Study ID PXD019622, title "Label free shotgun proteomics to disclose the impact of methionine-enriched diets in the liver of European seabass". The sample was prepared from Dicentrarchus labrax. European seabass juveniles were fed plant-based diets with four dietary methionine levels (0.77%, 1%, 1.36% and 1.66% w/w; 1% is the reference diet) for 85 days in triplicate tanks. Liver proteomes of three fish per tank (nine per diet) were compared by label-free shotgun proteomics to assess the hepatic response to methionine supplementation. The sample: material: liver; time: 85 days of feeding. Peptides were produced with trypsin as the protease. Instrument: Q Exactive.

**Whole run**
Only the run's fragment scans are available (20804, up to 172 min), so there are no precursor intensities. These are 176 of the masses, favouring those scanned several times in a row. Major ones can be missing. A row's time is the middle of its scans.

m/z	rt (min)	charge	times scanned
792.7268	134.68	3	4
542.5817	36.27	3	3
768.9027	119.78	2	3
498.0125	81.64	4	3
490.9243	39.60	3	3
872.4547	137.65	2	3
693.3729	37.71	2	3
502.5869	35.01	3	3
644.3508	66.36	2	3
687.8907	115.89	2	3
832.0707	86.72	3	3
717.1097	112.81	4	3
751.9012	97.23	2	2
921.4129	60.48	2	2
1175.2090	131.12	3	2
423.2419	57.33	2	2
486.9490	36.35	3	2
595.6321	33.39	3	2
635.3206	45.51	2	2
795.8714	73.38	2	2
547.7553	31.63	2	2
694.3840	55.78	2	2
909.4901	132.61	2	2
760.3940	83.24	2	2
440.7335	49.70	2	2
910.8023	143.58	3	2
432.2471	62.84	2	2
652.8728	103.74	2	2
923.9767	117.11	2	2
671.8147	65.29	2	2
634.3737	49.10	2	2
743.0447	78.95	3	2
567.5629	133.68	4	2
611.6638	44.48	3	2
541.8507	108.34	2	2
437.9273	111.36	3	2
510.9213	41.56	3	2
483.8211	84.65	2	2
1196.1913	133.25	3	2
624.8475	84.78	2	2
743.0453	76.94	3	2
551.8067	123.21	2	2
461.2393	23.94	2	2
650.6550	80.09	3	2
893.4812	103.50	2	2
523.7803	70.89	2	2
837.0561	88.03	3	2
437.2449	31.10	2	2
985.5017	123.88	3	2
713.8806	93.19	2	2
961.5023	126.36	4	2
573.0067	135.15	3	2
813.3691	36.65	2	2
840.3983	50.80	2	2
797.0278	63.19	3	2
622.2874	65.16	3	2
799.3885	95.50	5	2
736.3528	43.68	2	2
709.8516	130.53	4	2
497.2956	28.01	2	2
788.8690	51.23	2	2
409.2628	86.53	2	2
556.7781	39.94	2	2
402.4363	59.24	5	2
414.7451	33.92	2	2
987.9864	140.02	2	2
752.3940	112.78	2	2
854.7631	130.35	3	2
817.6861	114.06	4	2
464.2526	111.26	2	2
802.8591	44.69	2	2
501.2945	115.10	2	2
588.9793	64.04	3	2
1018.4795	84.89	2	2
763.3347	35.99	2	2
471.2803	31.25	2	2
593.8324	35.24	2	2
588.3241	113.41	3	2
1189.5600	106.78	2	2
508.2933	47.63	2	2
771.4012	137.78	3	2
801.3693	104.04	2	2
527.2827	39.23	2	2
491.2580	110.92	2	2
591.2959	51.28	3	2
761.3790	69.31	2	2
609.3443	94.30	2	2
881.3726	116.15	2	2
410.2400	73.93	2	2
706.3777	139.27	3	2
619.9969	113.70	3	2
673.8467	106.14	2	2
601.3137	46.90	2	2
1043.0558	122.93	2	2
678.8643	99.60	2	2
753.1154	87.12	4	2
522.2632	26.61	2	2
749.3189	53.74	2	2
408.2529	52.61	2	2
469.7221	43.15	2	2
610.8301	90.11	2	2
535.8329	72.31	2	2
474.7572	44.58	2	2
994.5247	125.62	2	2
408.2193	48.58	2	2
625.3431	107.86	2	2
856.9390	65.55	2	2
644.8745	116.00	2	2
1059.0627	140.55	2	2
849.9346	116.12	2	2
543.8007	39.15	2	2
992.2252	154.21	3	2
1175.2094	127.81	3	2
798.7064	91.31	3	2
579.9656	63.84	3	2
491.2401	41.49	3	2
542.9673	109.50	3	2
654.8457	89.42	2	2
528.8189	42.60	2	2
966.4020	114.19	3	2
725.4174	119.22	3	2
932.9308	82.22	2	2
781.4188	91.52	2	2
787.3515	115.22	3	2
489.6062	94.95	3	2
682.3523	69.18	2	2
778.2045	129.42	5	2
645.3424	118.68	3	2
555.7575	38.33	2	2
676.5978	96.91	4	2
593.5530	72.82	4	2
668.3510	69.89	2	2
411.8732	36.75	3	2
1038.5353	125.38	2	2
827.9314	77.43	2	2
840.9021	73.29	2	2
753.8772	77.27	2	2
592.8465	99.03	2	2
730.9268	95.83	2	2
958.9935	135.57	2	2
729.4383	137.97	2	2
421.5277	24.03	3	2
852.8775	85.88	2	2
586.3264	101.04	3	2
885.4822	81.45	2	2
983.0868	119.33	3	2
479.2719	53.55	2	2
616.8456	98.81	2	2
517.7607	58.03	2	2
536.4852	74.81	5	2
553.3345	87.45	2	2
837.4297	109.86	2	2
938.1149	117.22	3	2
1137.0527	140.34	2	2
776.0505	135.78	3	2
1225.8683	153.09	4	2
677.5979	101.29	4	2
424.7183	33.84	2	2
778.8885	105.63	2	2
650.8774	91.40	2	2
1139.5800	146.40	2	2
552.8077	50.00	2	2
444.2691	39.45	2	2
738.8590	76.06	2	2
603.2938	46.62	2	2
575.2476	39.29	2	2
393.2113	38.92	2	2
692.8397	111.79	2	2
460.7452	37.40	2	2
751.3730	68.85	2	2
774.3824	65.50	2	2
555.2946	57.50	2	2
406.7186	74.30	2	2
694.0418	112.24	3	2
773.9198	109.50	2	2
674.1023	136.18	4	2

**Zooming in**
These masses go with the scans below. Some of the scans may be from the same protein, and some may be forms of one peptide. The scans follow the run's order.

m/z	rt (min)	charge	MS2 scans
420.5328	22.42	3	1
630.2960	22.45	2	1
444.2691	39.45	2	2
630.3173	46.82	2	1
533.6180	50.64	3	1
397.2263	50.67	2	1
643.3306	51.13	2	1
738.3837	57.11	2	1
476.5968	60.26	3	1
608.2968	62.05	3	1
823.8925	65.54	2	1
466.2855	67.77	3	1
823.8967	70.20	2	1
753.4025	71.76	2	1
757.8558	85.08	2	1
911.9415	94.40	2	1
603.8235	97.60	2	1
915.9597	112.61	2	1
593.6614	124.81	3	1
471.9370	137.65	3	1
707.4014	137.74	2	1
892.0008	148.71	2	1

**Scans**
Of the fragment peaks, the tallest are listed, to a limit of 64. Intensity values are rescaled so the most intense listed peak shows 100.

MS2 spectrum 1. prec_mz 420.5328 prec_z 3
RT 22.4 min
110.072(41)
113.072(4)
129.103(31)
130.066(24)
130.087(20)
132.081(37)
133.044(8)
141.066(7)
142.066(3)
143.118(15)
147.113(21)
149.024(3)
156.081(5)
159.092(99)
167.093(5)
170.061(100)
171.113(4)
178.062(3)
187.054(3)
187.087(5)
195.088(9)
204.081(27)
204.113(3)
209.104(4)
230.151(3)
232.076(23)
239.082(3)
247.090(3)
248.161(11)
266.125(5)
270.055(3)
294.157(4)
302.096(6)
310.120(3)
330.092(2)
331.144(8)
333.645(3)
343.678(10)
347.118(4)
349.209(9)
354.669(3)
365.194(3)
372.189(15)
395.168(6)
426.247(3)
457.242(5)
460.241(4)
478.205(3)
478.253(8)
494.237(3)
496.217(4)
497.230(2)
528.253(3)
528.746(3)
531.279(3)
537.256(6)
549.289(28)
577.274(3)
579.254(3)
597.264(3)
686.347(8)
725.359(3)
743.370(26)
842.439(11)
Putative peptide: WC[Carbamidomethyl]AVGHAETTK
Confidence: 99%
Other contenders: none
Protein: Serotransferrin (C3TVB1)
Peak annotations:
147.113 y1 +K
248.161 y2 +T
349.209 y3 +T
478.253 y4 +E
549.289 y5 +A
686.347 y6 +H
343.678 y6++
743.370 y7 +G
372.189 y7++
842.439 y8 +V
457.242 y9++ +A
537.256 y10++ +C[Carbamidomethyl]
347.118 b2 +WC[Carbamidomethyl]
129.103 y1-H2O
130.087 y1-NH3
230.151 y2-H2O
460.241 y4-H2O
531.279 y5-H2O
725.359 y7-H2O
528.253 y10-H2O++
528.746 y10-NH3++
143.118 internal-AV-CO
167.093 internal-GH-CO
171.113 internal-AV
195.088 internal-GH
204.081 internal-C[Carbamidomethyl]A-CO
209.104 internal-HA
232.076 internal-C[Carbamidomethyl]A
266.125 internal-GHA
294.157 internal-VGH
331.144 internal-C[Carbamidomethyl]AV
365.194 internal-AVGH
395.168 internal-GHAE
110.072 imm. H
133.044 imm. C(cam)
159.092 imm. W

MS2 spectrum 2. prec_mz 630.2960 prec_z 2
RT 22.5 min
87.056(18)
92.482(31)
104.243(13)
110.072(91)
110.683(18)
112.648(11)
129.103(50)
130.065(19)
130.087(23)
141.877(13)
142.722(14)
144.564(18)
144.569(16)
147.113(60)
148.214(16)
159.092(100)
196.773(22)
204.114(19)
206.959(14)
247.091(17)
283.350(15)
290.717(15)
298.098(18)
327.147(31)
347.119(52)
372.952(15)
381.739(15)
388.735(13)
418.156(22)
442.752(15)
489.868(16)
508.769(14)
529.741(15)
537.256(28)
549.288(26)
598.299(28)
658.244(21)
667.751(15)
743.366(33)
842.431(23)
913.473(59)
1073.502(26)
Same neutral mass as scan 1, at another charge and at about the same time. Recurring here: that scan's b2, y1, y5, y7, y8 and y10++.
Putative peptide: WC[Carbamidomethyl]AVGHAETTK
Confidence: 99%
Other contenders: none
Protein: Serotransferrin (C3TVB1)
Peak annotations:
147.113 y1 +K
549.288 y5
743.366 y7 +GH
842.431 y8 +V
913.473 y9 +A
1073.502 y10 +C[Carbamidomethyl]
537.256 y10++
347.119 b2 +WC[Carbamidomethyl]
418.156 b3 +A
129.103 y1-H2O
130.087 y1-NH3
110.072 imm. H
159.092 imm. W

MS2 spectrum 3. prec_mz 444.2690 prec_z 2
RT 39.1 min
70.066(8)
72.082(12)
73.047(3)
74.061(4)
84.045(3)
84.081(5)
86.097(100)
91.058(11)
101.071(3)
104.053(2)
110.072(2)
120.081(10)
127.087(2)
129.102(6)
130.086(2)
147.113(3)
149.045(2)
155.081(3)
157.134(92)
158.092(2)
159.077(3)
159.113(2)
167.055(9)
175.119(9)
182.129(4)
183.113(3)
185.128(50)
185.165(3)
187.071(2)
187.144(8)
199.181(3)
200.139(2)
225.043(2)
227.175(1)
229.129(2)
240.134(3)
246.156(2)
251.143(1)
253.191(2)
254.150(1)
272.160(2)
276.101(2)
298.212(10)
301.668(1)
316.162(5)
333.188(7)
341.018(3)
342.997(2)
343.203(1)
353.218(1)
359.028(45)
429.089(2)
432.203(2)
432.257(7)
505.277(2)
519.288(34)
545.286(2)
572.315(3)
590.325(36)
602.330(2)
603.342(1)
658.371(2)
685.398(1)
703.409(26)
Putative peptide: AILASVSAR
Confidence: 99%
Other contenders: none
Protein: Multifunctional fusion protein (A0A8P4G655)
Peak annotations:
175.119 y1 +R
246.156 y2 +A
333.188 y3 +S
432.257 y4 +V
519.288 y5 +S
590.325 y6 +A
703.409 y7 +L
185.128 b2 +AI
298.212 b3 +L
158.092 y1-NH3
229.129 y2-NH3
316.162 y3-NH3
251.143 y5-H2O++
572.315 y6-H2O
685.398 y7-H2O
343.203 y7-H2O++
157.134 a2
159.077 internal-AS
199.181 internal-IL-CO
227.175 internal-IL
254.150 internal-LAS-H2O
272.160 internal-LAS
72.082 imm. V
86.097 imm. L/I

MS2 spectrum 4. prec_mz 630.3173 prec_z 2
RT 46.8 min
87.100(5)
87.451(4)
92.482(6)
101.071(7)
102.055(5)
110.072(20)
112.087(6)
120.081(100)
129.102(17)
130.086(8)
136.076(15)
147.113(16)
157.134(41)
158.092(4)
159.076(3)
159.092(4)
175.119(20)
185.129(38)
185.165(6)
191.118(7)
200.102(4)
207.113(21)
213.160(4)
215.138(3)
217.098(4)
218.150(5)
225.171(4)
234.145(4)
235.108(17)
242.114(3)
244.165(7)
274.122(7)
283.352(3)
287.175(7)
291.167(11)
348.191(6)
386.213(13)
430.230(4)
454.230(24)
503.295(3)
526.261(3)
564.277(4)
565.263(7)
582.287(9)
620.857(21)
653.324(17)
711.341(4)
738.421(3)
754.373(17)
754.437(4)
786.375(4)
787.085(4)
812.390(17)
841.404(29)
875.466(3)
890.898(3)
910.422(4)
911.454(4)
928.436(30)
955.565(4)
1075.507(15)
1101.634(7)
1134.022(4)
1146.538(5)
Putative peptide: LAFSSTAQYGSK
Confidence: 99%
Other contenders: none
Protein: Mitochondrial-processing peptidase subunit alpha (A0A8P4GHV4)
Peak annotations:
147.113 y1 +K
234.145 y2 +S
291.167 y3 +G
454.230 y4 +Y
582.287 y5 +Q
653.324 y6 +A
754.373 y7 +T
841.404 y8 +S
928.436 y9 +S
1075.507 y10 +F
1146.538 y11 +A
185.129 b2 +LA
129.102 y1-H2O
130.086 y1-NH3
564.277 y5-H2O
565.263 y5-NH3
910.422 y9-H2O
157.134 a2
200.102 internal-AQ
207.113 internal-FS-CO
217.098 internal-FS-H2O
235.108 internal-FS
101.071 imm. Q
120.081 imm. F
136.076 imm. Y

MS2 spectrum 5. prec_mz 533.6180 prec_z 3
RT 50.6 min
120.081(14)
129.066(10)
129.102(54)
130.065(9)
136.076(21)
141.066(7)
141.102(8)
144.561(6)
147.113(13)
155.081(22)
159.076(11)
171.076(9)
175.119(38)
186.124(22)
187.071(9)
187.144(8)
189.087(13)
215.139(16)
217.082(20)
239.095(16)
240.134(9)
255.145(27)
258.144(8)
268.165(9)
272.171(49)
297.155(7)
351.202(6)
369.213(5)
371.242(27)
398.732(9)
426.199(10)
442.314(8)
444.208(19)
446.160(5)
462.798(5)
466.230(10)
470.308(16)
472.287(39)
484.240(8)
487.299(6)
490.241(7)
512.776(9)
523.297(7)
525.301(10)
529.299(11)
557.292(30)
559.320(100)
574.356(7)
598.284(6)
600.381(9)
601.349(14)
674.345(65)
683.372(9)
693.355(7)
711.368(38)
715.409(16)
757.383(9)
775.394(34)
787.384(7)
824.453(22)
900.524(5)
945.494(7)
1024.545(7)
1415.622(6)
Putative peptide: GEKEIPGLTDSTVPR
Confidence: 99%
Other contenders: none
Protein: 40S ribosomal protein S6 (rps6, A0A8C4DFK0)
Peak annotations:
175.119 y1 +R
272.171 y2 +P
371.242 y3 +V
186.124 y3++
472.287 y4 +T
559.320 y5 +S
674.345 y6 +D
775.394 y7 +T
945.494 y9 +GL
187.071 b2 +GE
444.208 b4 +KE
557.292 b5 +I
711.368 b7 +PG
824.453 b8 +L
255.145 y2-NH3
757.383 y7-H2O
1024.545 y10-H2O
512.776 y10-H2O++
297.155 b3-H2O
426.199 b4-H2O
693.355 b7-H2O
159.076 a2
529.299 a5
683.372 a7
155.081 internal-PG
171.076 internal-ST-H2O
187.144 internal-LT-CO
189.087 internal-ST
215.139 internal-LT
217.082 internal-TD
240.134 internal-EK-H2O
258.144 internal-EK
268.165 internal-IPG
369.213 internal-PGLT
484.240 internal-PGLTD

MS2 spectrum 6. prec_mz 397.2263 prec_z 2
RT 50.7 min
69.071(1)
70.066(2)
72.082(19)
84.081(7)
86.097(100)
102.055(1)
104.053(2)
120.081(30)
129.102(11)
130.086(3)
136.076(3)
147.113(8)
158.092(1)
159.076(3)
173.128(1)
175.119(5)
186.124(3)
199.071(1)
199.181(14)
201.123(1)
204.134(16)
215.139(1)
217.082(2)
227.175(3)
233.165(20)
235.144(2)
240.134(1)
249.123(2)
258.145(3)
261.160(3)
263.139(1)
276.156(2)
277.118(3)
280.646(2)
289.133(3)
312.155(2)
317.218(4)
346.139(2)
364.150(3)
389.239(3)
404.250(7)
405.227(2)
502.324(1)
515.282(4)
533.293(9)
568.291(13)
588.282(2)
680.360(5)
Putative peptide: LFESIGK
Confidence: 99%
Other contenders: none
Protein: Prohibitin (A0A8P4G4F4)
Peak annotations:
147.113 y1 +K
204.134 y2 +G
317.218 y3 +I
404.250 y4 +S
533.293 y5 +E
680.360 y6 +F
261.160 b2 +LF
129.102 y1-H2O
130.086 y1-NH3
186.124 y2-H2O
515.282 y5-H2O
258.145 y5-H2O++
233.165 a2
173.128 internal-SI-CO
199.071 internal-ES-H2O
201.123 internal-SI
217.082 internal-ES
249.123 internal-FE-CO
277.118 internal-FE
346.139 internal-FES-H2O
364.150 internal-FES
84.081 imm. K-NH3
86.097 imm. L/I
102.055 imm. E
120.081 imm. F

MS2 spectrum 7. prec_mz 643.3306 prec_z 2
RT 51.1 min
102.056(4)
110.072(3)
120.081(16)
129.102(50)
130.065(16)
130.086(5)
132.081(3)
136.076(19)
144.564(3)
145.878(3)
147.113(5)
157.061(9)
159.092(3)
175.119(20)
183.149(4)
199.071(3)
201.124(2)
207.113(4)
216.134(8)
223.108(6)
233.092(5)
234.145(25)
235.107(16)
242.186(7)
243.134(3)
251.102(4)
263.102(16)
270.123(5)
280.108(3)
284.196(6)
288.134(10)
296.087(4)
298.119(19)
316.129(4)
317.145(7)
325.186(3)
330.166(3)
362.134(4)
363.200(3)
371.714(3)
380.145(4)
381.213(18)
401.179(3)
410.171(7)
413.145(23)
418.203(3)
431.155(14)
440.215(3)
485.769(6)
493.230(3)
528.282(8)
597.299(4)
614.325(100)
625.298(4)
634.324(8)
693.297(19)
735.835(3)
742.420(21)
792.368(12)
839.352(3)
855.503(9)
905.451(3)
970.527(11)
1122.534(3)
Putative peptide: EWDLKPVQDR
Confidence: 99%
Other contenders: none
Protein: Multifunctional fusion protein (A0A8P4G655)
Peak annotations:
175.119 y1 +R
418.203 y3 +QD
614.325 y5 +PV
742.420 y6 +K
371.714 y6++
855.503 y7 +L
970.527 y8 +D
485.769 y8++
316.129 b2 +EW
431.155 b3 +D
401.179 y3-NH3
597.299 y5-NH3
363.200 y6-NH3++
298.119 b2-H2O
413.145 b3-H2O
102.056 a1
288.134 a2
634.324 parent-H2O++
242.186 internal-LK
325.186 internal-PVQ
440.215 internal-PVQD
159.092 imm. W

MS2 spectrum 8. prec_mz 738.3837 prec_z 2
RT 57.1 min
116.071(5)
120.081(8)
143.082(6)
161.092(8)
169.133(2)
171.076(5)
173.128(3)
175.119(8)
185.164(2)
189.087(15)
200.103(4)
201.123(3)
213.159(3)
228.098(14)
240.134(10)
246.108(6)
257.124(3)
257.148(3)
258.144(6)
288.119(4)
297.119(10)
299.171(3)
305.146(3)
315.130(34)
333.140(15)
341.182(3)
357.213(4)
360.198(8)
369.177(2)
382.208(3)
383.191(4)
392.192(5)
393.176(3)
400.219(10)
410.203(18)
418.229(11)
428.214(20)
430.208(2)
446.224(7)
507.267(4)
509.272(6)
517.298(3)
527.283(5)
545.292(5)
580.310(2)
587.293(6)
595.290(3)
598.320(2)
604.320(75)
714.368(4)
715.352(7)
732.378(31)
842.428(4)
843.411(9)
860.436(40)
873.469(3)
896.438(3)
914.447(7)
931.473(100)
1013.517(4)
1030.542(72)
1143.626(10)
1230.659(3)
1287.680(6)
Putative peptide: STGSIVAQQPFGGAR
Confidence: 99%
Other contenders: none
Protein: Multifunctional fusion protein (A0A8P4G655)
Peak annotations:
175.119 y1 +R
360.198 y4 +GGA
507.267 y5 +F
604.320 y6 +P
732.378 y7 +Q
860.436 y8 +Q
931.473 y9 +A
1030.542 y10 +V
1143.626 y11 +I
1230.659 y12 +S
1287.680 y13 +G
189.087 b2 +ST
246.108 b3 +G
333.140 b4 +S
446.224 b5 +I
545.292 b6 +V
587.293 y6-NH3
715.352 y7-NH3
843.411 y8-NH3
914.447 y9-NH3
1013.517 y10-NH3
171.076 b2-H2O
228.098 b3-H2O
315.130 b4-H2O
428.214 b5-H2O
527.283 b6-H2O
598.320 b7-H2O
161.092 a2
305.146 a4
418.229 a5
517.298 a6
173.128 internal-SI-CO
185.164 internal-IV-CO
200.103 internal-AQ
201.123 internal-SI
213.159 internal-IV
240.134 internal-GSI-H2O
257.124 internal-QQ
258.144 internal-GSI
299.171 internal-VAQ
357.213 internal-GSIV
430.208 internal-QPFG
120.081 imm. F

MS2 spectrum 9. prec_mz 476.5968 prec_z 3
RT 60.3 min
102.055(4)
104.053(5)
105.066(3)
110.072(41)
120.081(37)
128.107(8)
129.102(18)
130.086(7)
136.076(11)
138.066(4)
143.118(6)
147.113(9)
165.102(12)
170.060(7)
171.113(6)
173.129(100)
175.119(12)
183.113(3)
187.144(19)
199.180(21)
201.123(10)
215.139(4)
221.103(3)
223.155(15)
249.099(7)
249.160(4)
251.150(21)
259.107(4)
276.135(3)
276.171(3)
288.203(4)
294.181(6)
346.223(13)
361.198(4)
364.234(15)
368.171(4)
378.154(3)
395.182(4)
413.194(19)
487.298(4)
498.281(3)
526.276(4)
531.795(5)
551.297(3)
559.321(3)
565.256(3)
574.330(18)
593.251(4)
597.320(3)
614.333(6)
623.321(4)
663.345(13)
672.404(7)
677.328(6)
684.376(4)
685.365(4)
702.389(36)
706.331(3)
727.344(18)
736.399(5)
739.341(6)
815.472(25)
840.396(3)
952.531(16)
Putative peptide: SIFQHIQSAQLR
Confidence: 99%
Other contenders: none
Protein: Thyroid hormone receptor associated protein 3b (A0A8C4NRJ1)
Peak annotations:
175.119 y1 +R
288.203 y2 +L
487.298 y4 +AQ
574.330 y5 +S
702.389 y6 +Q
815.472 y7 +I
952.531 y8 +H
614.333 y10++ +FQ
201.123 b2 +SI
684.376 y6-H2O
685.365 y6-NH3
531.795 y9-H2O++
183.113 b2-H2O
173.129 a2
223.155 internal-HI-CO
251.150 internal-HI
276.135 internal-FQ
413.194 internal-FQH
526.276 internal-IFQH
110.072 imm. H
120.081 imm. F

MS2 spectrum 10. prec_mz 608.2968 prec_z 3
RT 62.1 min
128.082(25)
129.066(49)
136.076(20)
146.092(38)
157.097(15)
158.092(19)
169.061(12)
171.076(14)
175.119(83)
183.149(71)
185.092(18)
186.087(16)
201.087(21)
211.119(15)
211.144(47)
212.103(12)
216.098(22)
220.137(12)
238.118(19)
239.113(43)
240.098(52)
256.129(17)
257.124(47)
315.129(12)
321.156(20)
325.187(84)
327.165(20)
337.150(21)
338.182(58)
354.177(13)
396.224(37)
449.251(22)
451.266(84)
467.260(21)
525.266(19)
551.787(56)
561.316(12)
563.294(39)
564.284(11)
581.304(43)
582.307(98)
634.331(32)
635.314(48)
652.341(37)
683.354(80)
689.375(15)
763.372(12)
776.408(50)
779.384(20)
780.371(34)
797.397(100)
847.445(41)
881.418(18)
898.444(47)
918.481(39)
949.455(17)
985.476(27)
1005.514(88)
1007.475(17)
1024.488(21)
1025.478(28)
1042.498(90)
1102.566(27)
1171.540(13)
Putative peptide: QQPLNAEGSTNTMLYR
Confidence: 99%
Other contenders: none
Protein: Multifunctional fusion protein (A0A8P4G655)
Peak annotations:
175.119 y1 +R
338.182 y2 +Y
451.266 y3 +L
582.307 y4 +M
683.354 y5 +T
797.397 y6 +N
898.444 y7 +T
985.476 y8 +S
1042.498 y9 +G
1171.540 y10 +E
257.124 b2 +QQ
354.177 b3 +P
467.260 b4 +L
581.304 b5 +N
652.341 b6 +A
158.092 y1-NH3
321.156 y2-NH3
779.384 y6-H2O
780.371 y6-NH3
881.418 y7-NH3
1024.488 y9-H2O
1025.478 y9-NH3
239.113 b2-H2O
240.098 b2-NH3
337.150 b3-NH3
449.251 b4-H2O
563.294 b5-H2O
634.331 b6-H2O
635.314 b6-NH3
763.372 b7-H2O
183.149 internal-PL-CO
186.087 internal-NA
201.087 internal-AE
211.144 internal-PL
216.098 internal-TN
315.129 internal-NAE
325.187 internal-PLN
396.224 internal-PLNA
525.266 internal-PLNAE
136.076 imm. Y

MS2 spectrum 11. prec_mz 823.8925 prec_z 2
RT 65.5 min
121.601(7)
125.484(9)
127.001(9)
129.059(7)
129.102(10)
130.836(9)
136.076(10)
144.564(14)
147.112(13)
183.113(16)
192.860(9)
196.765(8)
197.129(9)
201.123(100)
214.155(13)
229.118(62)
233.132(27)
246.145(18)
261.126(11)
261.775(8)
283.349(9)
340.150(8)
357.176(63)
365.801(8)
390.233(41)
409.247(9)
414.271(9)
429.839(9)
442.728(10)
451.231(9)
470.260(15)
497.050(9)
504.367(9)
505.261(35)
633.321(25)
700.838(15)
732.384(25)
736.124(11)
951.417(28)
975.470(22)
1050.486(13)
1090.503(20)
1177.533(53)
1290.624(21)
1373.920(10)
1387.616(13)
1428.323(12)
Putative peptide: DLQLSDNEVQDSGVK
Confidence: 90%
Other contenders: none
Protein: a variant or close relative of NACHT, LRR and PYD domains-containing protein 12 (A0A8C4HEG7)
Peak annotations:
147.112 y1 +K
390.233 y4 +SGV
505.261 y5 +D
633.321 y6 +Q
732.384 y7 +V
975.470 y9 +NE
1090.503 y10 +D
1177.533 y11 +S
1290.624 y12 +L
229.118 b2 +DL
357.176 b3 +Q
470.260 b4 +L
129.102 y1-H2O
700.838 y13-H2O++
340.150 b3-NH3
201.123 a2

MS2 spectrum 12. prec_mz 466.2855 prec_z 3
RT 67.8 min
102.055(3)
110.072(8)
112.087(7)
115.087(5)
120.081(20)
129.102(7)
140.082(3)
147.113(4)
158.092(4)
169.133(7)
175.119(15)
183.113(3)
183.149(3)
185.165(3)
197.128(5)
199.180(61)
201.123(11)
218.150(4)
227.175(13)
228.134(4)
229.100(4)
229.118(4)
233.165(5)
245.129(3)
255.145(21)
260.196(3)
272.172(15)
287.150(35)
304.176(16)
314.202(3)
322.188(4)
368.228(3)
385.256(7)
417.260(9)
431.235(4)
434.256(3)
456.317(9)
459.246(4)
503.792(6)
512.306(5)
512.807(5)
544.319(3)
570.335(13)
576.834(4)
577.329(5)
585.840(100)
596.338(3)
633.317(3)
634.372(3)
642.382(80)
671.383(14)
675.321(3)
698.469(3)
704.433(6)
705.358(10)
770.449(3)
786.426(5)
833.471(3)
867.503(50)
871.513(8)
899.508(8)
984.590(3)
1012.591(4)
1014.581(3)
Putative peptide: ILFRPVTGQLPR
Confidence: 99%
Other contenders: none
Protein: Prohibitin (A0A8P4G4F4)
Peak annotations:
175.119 y1 +R
272.172 y2 +P
385.256 y3 +L
570.335 y5 +GQ
671.383 y6 +T
770.449 y7 +V
867.503 y8 +P
434.256 y8++
512.306 y9++ +R
585.840 y10++ +F
642.382 y11++ +L
227.175 b2 +IL
314.202 b5++ +FRP
1012.591 b9
158.092 y1-NH3
255.145 y2-NH3
368.228 y3-NH3
503.792 y9-NH3++
576.834 y10-H2O++
577.329 y10-NH3++
199.180 a2
169.133 internal-PV-CO
183.113 internal-VT-H2O
197.128 internal-PV
201.123 internal-VT
304.176 internal-FR
417.260 internal-LFR
596.338 internal-PVTGQL
112.087 imm. R-NH3
120.081 imm. F
512.807 y9++ M+1

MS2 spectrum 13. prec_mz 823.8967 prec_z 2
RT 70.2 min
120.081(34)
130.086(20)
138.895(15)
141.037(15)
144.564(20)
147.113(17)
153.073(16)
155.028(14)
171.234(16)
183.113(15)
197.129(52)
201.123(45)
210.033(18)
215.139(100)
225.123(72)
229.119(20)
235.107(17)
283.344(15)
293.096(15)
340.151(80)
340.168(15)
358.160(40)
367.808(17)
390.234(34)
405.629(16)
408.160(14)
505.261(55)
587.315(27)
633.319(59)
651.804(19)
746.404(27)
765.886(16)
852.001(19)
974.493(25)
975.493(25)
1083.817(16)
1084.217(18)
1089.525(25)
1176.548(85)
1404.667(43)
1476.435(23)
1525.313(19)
Putative peptide: ELDLSDNNLQDSGVK
Confidence: 85%
Other contenders: none
Protein: NACHT, LRR and PYD domains-containing protein 12 (A0A8C4HEG7)
Peak annotations:
147.113 y1 +K
390.234 y4 +SGV
505.261 y5 +D
633.319 y6 +Q
746.404 y7 +L
974.493 y9 +NN
1089.525 y10 +D
1176.548 y11 +S
1404.667 y13 +DL
358.160 b3 +ELD
130.086 y1-NH3
225.123 b2-H2O
340.151 b3-H2O
215.139 a2
183.113 internal-LS-H2O
201.123 internal-LS
229.119 internal-LD
975.493 y9 M+1

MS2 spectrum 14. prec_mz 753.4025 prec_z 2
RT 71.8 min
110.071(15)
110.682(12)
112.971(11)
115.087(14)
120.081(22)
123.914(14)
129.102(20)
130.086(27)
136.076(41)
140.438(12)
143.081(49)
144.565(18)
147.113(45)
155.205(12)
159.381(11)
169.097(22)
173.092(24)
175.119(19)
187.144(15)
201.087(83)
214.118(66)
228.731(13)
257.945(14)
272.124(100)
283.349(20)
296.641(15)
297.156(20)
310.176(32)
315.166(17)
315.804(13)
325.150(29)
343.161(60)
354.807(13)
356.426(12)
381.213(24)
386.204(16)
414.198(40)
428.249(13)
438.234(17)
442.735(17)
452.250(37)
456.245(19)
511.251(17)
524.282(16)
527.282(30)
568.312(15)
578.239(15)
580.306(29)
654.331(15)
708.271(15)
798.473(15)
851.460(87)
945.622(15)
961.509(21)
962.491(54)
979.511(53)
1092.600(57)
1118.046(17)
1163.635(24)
Putative peptide: AAAEALQGTIQAAYK
Confidence: 99%
Other contenders: none
Protein: Enhancer of mRNA-decapping protein 4 (edc4, A0A8C4GJ52)
Peak annotations:
147.113 y1 +K
310.176 y2 +Y
381.213 y3 +A
452.250 y4 +A
580.306 y5 +Q
851.460 y8 +GTI
979.511 y9 +Q
1092.600 y10 +L
1163.635 y11 +A
143.081 b2 +AA
214.118 b3 +A
343.161 b4 +E
414.198 b5 +A
527.282 b6 +L
129.102 y1-H2O
130.086 y1-NH3
961.509 y9-H2O
962.491 y9-NH3
325.150 b4-H2O
115.087 a2
315.166 a4
386.204 a5
173.092 internal-AE-CO
201.087 internal-AE
272.124 internal-AAE
136.076 imm. Y

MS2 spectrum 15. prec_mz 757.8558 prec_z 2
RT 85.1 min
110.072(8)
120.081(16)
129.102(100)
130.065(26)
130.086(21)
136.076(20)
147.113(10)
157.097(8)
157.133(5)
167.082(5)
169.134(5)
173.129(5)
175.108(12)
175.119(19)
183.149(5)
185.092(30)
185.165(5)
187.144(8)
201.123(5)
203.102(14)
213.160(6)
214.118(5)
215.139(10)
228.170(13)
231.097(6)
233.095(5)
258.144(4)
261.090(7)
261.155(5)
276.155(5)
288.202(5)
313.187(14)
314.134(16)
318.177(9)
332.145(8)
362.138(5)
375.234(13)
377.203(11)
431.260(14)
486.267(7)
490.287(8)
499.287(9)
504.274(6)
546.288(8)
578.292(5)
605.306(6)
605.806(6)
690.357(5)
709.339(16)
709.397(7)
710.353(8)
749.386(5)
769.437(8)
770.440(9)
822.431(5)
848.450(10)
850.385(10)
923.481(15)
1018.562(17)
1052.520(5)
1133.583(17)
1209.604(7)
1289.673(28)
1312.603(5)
Putative peptide: TTEMETIYDLGNK
Confidence: 99%
Other contenders: none
Protein: RuvB-like helicase (ruvbl2, A0A8C4E2H6)
Peak annotations:
147.113 y1 +K
261.155 y2 +N
318.177 y3 +G
431.260 y4 +L
546.288 y5 +D
822.431 y7 +IY
923.481 y8 +T
1052.520 y9 +E
1312.603 y11 +EM
203.102 b2 +TT
332.145 b3 +E
129.102 y1-H2O
130.086 y1-NH3
185.092 b2-H2O
314.134 b3-H2O
175.108 a2
362.138 internal-TEM
136.076 imm. Y

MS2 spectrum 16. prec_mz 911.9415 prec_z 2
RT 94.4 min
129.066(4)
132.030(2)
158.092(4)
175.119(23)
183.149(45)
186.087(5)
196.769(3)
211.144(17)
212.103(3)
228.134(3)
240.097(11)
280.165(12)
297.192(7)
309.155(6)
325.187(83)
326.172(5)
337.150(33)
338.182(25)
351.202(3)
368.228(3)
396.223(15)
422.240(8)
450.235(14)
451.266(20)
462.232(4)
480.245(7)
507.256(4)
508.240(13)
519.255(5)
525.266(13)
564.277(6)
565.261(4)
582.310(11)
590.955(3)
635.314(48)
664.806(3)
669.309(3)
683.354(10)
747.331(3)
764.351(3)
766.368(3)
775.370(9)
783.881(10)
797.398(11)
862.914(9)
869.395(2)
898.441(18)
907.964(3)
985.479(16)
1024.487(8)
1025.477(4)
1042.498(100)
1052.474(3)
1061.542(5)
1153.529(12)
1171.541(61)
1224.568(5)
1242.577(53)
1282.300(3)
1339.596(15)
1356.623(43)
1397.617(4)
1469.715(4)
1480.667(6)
Same neutral mass as scan 10, at another charge, but 32 min later. The peaks in common include scan 10's y3, y4, y5, y6, y7, y8, y9 and y10.
Putative peptide: QQPLNAEGSTNTMLYR
Confidence: 99%
Other contenders: none
Protein: Multifunctional fusion protein (A0A8P4G655)
Peak annotations:
175.119 y1 +R
338.182 y2 +Y
451.266 y3 +L
582.310 y4 +M
683.354 y5 +T
797.398 y6 +N
898.441 y7 +T
985.479 y8 +S
1042.498 y9 +G
1171.541 y10 +E
1242.577 y11 +A
1356.623 y12 +N
1469.715 y13 +L
783.881 y14++ +P
158.092 y1-NH3
1024.487 y9-H2O
1025.477 y9-NH3
1153.529 y10-H2O
1339.596 y12-NH3
775.370 y14-NH3++
240.097 b2-NH3
337.150 b3-NH3
450.235 b4-NH3
564.277 b5-NH3
635.314 b6-NH3
764.351 b7-NH3
183.149 internal-PL-CO
186.087 internal-NA
211.144 internal-PL
228.134 internal-LN
325.187 internal-PLN
396.223 internal-PLNA
525.266 internal-PLNAE

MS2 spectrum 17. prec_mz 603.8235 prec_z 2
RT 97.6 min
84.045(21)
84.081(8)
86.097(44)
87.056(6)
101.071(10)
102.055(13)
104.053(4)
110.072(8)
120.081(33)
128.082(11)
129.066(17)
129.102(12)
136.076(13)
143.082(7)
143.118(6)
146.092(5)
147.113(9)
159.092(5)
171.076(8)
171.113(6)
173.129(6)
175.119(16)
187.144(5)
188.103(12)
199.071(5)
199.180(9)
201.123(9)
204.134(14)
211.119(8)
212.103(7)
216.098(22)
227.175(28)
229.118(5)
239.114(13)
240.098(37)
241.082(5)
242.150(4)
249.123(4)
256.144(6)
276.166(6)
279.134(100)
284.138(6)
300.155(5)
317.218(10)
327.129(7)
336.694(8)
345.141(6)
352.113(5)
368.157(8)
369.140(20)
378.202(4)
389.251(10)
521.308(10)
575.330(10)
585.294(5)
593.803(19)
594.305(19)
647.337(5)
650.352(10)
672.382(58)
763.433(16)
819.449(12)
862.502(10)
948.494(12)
Putative peptide: NTEVLEGFLGK
Confidence: 99%
Other contenders: none
Protein: a variant or close relative of NACHT, LRR and PYD domains-containing protein 12 (A0A8C4HEG7)
Peak annotations:
147.113 y1 +K
204.134 y2 +G
317.218 y3 +L
521.308 y5 +GF
650.352 y6 +E
763.433 y7 +L
862.502 y8 +V
216.098 b2 +NT
345.141 b3 +E
129.102 y1-H2O
199.071 b2-NH3
327.129 b3-H2O
87.056 a1
188.103 a2
300.155 internal-LEG
84.045 imm. E-H2O
84.081 imm. K-NH3
86.097 imm. L/I
102.055 imm. E
120.081 imm. F

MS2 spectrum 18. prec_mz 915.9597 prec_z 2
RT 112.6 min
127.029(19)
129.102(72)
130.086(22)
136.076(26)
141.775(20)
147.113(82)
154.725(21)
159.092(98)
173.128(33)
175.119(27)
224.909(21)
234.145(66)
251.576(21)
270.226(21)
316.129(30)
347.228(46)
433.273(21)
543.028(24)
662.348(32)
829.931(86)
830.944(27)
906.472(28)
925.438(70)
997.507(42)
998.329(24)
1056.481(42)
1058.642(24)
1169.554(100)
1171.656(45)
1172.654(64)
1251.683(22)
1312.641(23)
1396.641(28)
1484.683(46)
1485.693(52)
Putative peptide: GDARPAEIDMIWELSK
Confidence: 90%
Other contenders: none
Protein: NADH dehydrogenase [ubiquinone] flavoprotein 1, mitochondrial (ndufv1, A0A8C4F925)
Peak annotations:
147.113 y1 +K
234.145 y2 +S
347.228 y3 +L
662.348 y5 +WE
906.472 y7 +MI
829.931 y14++
925.438 b9
1056.481 b10 +M
1169.554 b11 +I
1484.683 b13 +WE
129.102 y1-H2O
130.086 y1-NH3
316.129 internal-WE
159.092 imm. W
1485.693 b13 M+1

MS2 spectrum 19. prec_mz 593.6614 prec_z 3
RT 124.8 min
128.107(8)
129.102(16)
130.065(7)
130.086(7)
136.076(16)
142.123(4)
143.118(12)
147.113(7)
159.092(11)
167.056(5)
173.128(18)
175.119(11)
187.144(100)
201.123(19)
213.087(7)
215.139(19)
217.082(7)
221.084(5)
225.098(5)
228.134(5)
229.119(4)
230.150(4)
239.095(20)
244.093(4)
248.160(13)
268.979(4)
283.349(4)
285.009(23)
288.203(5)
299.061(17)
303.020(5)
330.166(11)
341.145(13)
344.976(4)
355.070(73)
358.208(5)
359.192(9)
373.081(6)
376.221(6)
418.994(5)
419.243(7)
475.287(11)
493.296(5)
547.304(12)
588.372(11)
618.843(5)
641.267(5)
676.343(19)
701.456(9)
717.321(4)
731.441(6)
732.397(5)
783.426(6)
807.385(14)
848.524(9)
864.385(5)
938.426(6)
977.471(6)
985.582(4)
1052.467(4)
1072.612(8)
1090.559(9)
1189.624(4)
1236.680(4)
Putative peptide: TLTDLYSHFLLVQTK
Confidence: 99%
Other contenders: none
Protein: NACHT, LRR and PYD domains-containing protein 12 (A0A8C4HEG7)
Peak annotations:
147.113 y1 +K
248.160 y2 +T
376.221 y3 +Q
475.287 y4 +V
588.372 y5 +L
701.456 y6 +L
848.524 y7 +F
985.582 y8 +H
493.296 y8++
1072.612 y9 +S
732.397 y12++ +DLY
215.139 b2 +TL
129.102 y1-H2O
130.086 y1-NH3
230.150 y2-H2O
358.208 y3-H2O
359.192 y3-NH3
187.144 a2
330.166 internal-LTD
136.076 imm. Y

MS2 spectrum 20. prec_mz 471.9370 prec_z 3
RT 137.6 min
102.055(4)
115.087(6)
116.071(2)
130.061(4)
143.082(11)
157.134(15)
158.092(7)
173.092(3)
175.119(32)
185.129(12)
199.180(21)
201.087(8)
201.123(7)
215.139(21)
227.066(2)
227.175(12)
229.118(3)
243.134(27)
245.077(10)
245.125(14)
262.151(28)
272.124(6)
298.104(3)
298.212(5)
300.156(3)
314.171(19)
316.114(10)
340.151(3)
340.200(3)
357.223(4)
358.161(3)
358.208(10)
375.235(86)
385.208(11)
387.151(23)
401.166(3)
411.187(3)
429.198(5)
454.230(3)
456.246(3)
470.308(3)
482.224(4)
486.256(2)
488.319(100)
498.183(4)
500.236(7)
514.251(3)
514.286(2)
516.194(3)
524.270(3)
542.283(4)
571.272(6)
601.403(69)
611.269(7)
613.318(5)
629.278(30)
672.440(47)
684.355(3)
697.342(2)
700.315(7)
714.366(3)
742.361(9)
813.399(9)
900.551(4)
Putative peptide: LEAAEDIALLLSR
Confidence: 99%
Other contenders: none
Protein: Prohibitin (A0A8P4G4F4)
Peak annotations:
175.119 y1 +R
262.151 y2 +S
375.235 y3 +L
488.319 y4 +L
601.403 y5 +L
672.440 y6 +A
900.551 y8 +DI
243.134 b2 +LE
314.171 b3 +A
385.208 b4 +A
514.251 b5 +E
629.278 b6 +D
742.361 b7 +I
813.399 b8 +A
158.092 y1-NH3
245.125 y2-NH3
357.223 y3-H2O
358.208 y3-NH3
470.308 y4-H2O
611.269 b6-H2O
215.139 a2
486.256 a5
714.366 a7
115.087 internal-AA-CO
143.082 internal-AA
157.134 internal-IA-CO
173.092 internal-EA-CO
185.129 internal-IA
199.180 internal-LL-CO
201.087 internal-EA
201.123 internal-LS
227.066 internal-ED-H2O
227.175 internal-LL
229.118 internal-DI
245.077 internal-ED
272.124 internal-EAA
298.104 internal-AED-H2O
298.212 internal-IAL
300.156 internal-DIA
316.114 internal-AED
340.151 internal-EDI-H2O
358.161 internal-EDI
387.151 internal-AAED
401.166 internal-EAAE
429.198 internal-AEDI
102.055 imm. E

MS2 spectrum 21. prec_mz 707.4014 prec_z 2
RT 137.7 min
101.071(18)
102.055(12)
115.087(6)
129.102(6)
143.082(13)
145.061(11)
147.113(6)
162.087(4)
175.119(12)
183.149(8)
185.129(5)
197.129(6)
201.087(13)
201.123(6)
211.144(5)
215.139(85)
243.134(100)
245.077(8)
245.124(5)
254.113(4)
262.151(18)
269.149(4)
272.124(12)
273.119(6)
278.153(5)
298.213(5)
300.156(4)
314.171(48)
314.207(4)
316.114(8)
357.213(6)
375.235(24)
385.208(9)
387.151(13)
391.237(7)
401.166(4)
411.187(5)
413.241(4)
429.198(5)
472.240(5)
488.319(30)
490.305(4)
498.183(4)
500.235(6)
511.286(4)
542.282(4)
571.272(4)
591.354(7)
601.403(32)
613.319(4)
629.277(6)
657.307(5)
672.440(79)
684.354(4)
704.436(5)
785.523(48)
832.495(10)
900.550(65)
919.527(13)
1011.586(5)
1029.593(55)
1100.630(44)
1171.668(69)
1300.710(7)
The same neutral mass as scan 20, at another charge and at about the same time. The peaks in common include scan 20's b6, y1, y2, y3, y4, y5, y6 and y8.
Putative peptide: LEAAEDIALLLSR
Confidence: 99%
Other contenders: none
Protein: Prohibitin (A0A8P4G4F4)
Peak annotations:
175.119 y1 +R
262.151 y2 +S
375.235 y3 +L
488.319 y4 +L
601.403 y5 +L
672.440 y6 +A
785.523 y7 +I
900.550 y8 +D
1029.593 y9 +E
1100.630 y10 +A
1171.668 y11 +A
1300.710 y12 +E
243.134 b2 +LE
314.171 b3 +A
385.208 b4 +A
629.277 b6 +ED
245.124 y2-NH3
1011.586 y9-H2O
215.139 a2
357.213 a4
115.087 internal-AA-CO
143.082 internal-AA
185.129 internal-IA
201.087 internal-EA
201.123 internal-LS
245.077 internal-ED
254.113 internal-EAA-H2O
272.124 internal-EAA
298.213 internal-IAL
300.156 internal-DIA
314.207 internal-LLS
316.114 internal-AED
387.151 internal-AAED
401.166 internal-EAAE
413.241 internal-DIAL
429.198 internal-AEDI
102.055 imm. E
Probable co-eluting peptide: SGQPITTEDLGVSGALTVLMK (3+, m/z 706.38): b2 145.061, y1 147.113, b3 273.119, y2 278.153, y3 391.237, y4 490.305, y5 591.354, y6 704.436, y8 832.495, y9 919.527

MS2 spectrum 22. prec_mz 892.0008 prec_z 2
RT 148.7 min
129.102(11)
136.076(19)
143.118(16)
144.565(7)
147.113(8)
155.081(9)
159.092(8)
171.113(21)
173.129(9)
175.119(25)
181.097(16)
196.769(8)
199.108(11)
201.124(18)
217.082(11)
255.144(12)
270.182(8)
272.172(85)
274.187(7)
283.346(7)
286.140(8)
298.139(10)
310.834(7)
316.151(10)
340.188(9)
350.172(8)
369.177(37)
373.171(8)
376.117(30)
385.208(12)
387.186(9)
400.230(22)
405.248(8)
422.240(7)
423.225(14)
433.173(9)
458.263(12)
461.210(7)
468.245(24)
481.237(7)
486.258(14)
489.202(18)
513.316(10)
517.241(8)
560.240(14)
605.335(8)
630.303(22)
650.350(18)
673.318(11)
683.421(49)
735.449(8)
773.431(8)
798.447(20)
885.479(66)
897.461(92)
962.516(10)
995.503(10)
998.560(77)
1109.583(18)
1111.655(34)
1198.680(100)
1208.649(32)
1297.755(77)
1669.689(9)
Putative peptide: GLDTVVSLLSDAVLQPR
Confidence: 99%
Other contenders: none
Protein: Mitochondrial-processing peptidase subunit alpha (A0A8P4GHV4)
Peak annotations:
175.119 y1 +R
272.172 y2 +P
400.230 y3 +Q
513.316 y4 +L
683.421 y6 +AV
798.447 y7 +D
885.479 y8 +S
998.560 y9 +L
1111.655 y10 +L
1198.680 y11 +S
1297.755 y12 +V
171.113 b2 +GL
286.140 b3 +D
387.186 b4 +T
486.258 b5 +V
255.144 y2-NH3
369.177 b4-H2O
468.245 b5-H2O
143.118 a2
458.263 a5
173.129 internal-TV-CO
201.124 internal-TV
217.082 internal-DT
298.139 internal-DTV-H2O
316.151 internal-DTV
373.171 internal-SDAV

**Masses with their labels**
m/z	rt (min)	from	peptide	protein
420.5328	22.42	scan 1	WC[Carbamidomethyl]AVGHAETTK	Serotransferrin (C3TVB1)
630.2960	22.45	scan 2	WC[Carbamidomethyl]AVGHAETTK	Serotransferrin (C3TVB1)
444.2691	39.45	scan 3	AILASVSAR	Multifunctional fusion protein (A0A8P4G655)
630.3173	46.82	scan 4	LAFSSTAQYGSK	Mitochondrial-processing peptidase subunit alpha (A0A8P4GHV4)
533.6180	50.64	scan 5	GEKEIPGLTDSTVPR	rps6
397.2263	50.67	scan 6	LFESIGK	Prohibitin (A0A8P4G4F4)
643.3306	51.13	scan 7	EWDLKPVQDR	Multifunctional fusion protein (A0A8P4G655)
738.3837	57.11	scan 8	STGSIVAQQPFGGAR	Multifunctional fusion protein (A0A8P4G655)
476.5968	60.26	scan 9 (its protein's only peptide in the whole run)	SIFQHIQSAQLR	Thyroid hormone receptor associated protein 3b (A0A8C4NRJ1) (rests on one peptide)
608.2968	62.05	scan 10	QQPLNAEGSTNTMLYR	Multifunctional fusion protein (A0A8P4G655)
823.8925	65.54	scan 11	DLQLSDNEVQDSGVK	a variant or close relative of NACHT, LRR and PYD domains-containing protein 12 (A0A8C4HEG7)
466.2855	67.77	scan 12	ILFRPVTGQLPR	Prohibitin (A0A8P4G4F4)
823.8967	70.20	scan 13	ELDLSDNNLQDSGVK	NACHT, LRR and PYD domains-containing protein 12 (A0A8C4HEG7)
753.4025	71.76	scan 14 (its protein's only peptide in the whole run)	AAAEALQGTIQAAYK	edc4 (rests on one peptide)
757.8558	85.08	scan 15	TTEMETIYDLGNK	ruvbl2
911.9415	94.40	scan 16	QQPLNAEGSTNTMLYR	Multifunctional fusion protein (A0A8P4G655)
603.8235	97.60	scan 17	NTEVLEGFLGK	a variant or close relative of NACHT, LRR and PYD domains-containing protein 12 (A0A8C4HEG7)
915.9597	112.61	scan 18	GDARPAEIDMIWELSK	ndufv1
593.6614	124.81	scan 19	TLTDLYSHFLLVQTK	NACHT, LRR and PYD domains-containing protein 12 (A0A8C4HEG7)
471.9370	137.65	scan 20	LEAAEDIALLLSR	Prohibitin (A0A8P4G4F4)
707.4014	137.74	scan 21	LEAAEDIALLLSR	Prohibitin (A0A8P4G4F4)
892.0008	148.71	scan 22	GLDTVVSLLSDAVLQPR	Mitochondrial-processing peptidase subunit alpha (A0A8P4GHV4)

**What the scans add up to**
- Scans 3, 7, 8, 10 and 16: 4 peptides of Multifunctional fusion protein (A0A8P4G655). These scans cover residues 216-224, 226-235, 294-309 and 621-635 of its 674 residues.
- Scans 4 and 22: 2 peptides of Mitochondrial-processing peptidase subunit alpha (A0A8P4GHV4). These scans cover residues 127-138 and 171-187 of its 537 residues.
- Scans 6, 12, 20 and 21: 3 peptides of Prohibitin (A0A8P4G4F4). These scans cover residues 4-10, 93-104 and 240-252 of its 271 residues.
- Scans 11, 13, 17 and 19: 4 peptides of NACHT, LRR and PYD domains-containing protein 12 (A0A8C4HEG7) or of its close relatives.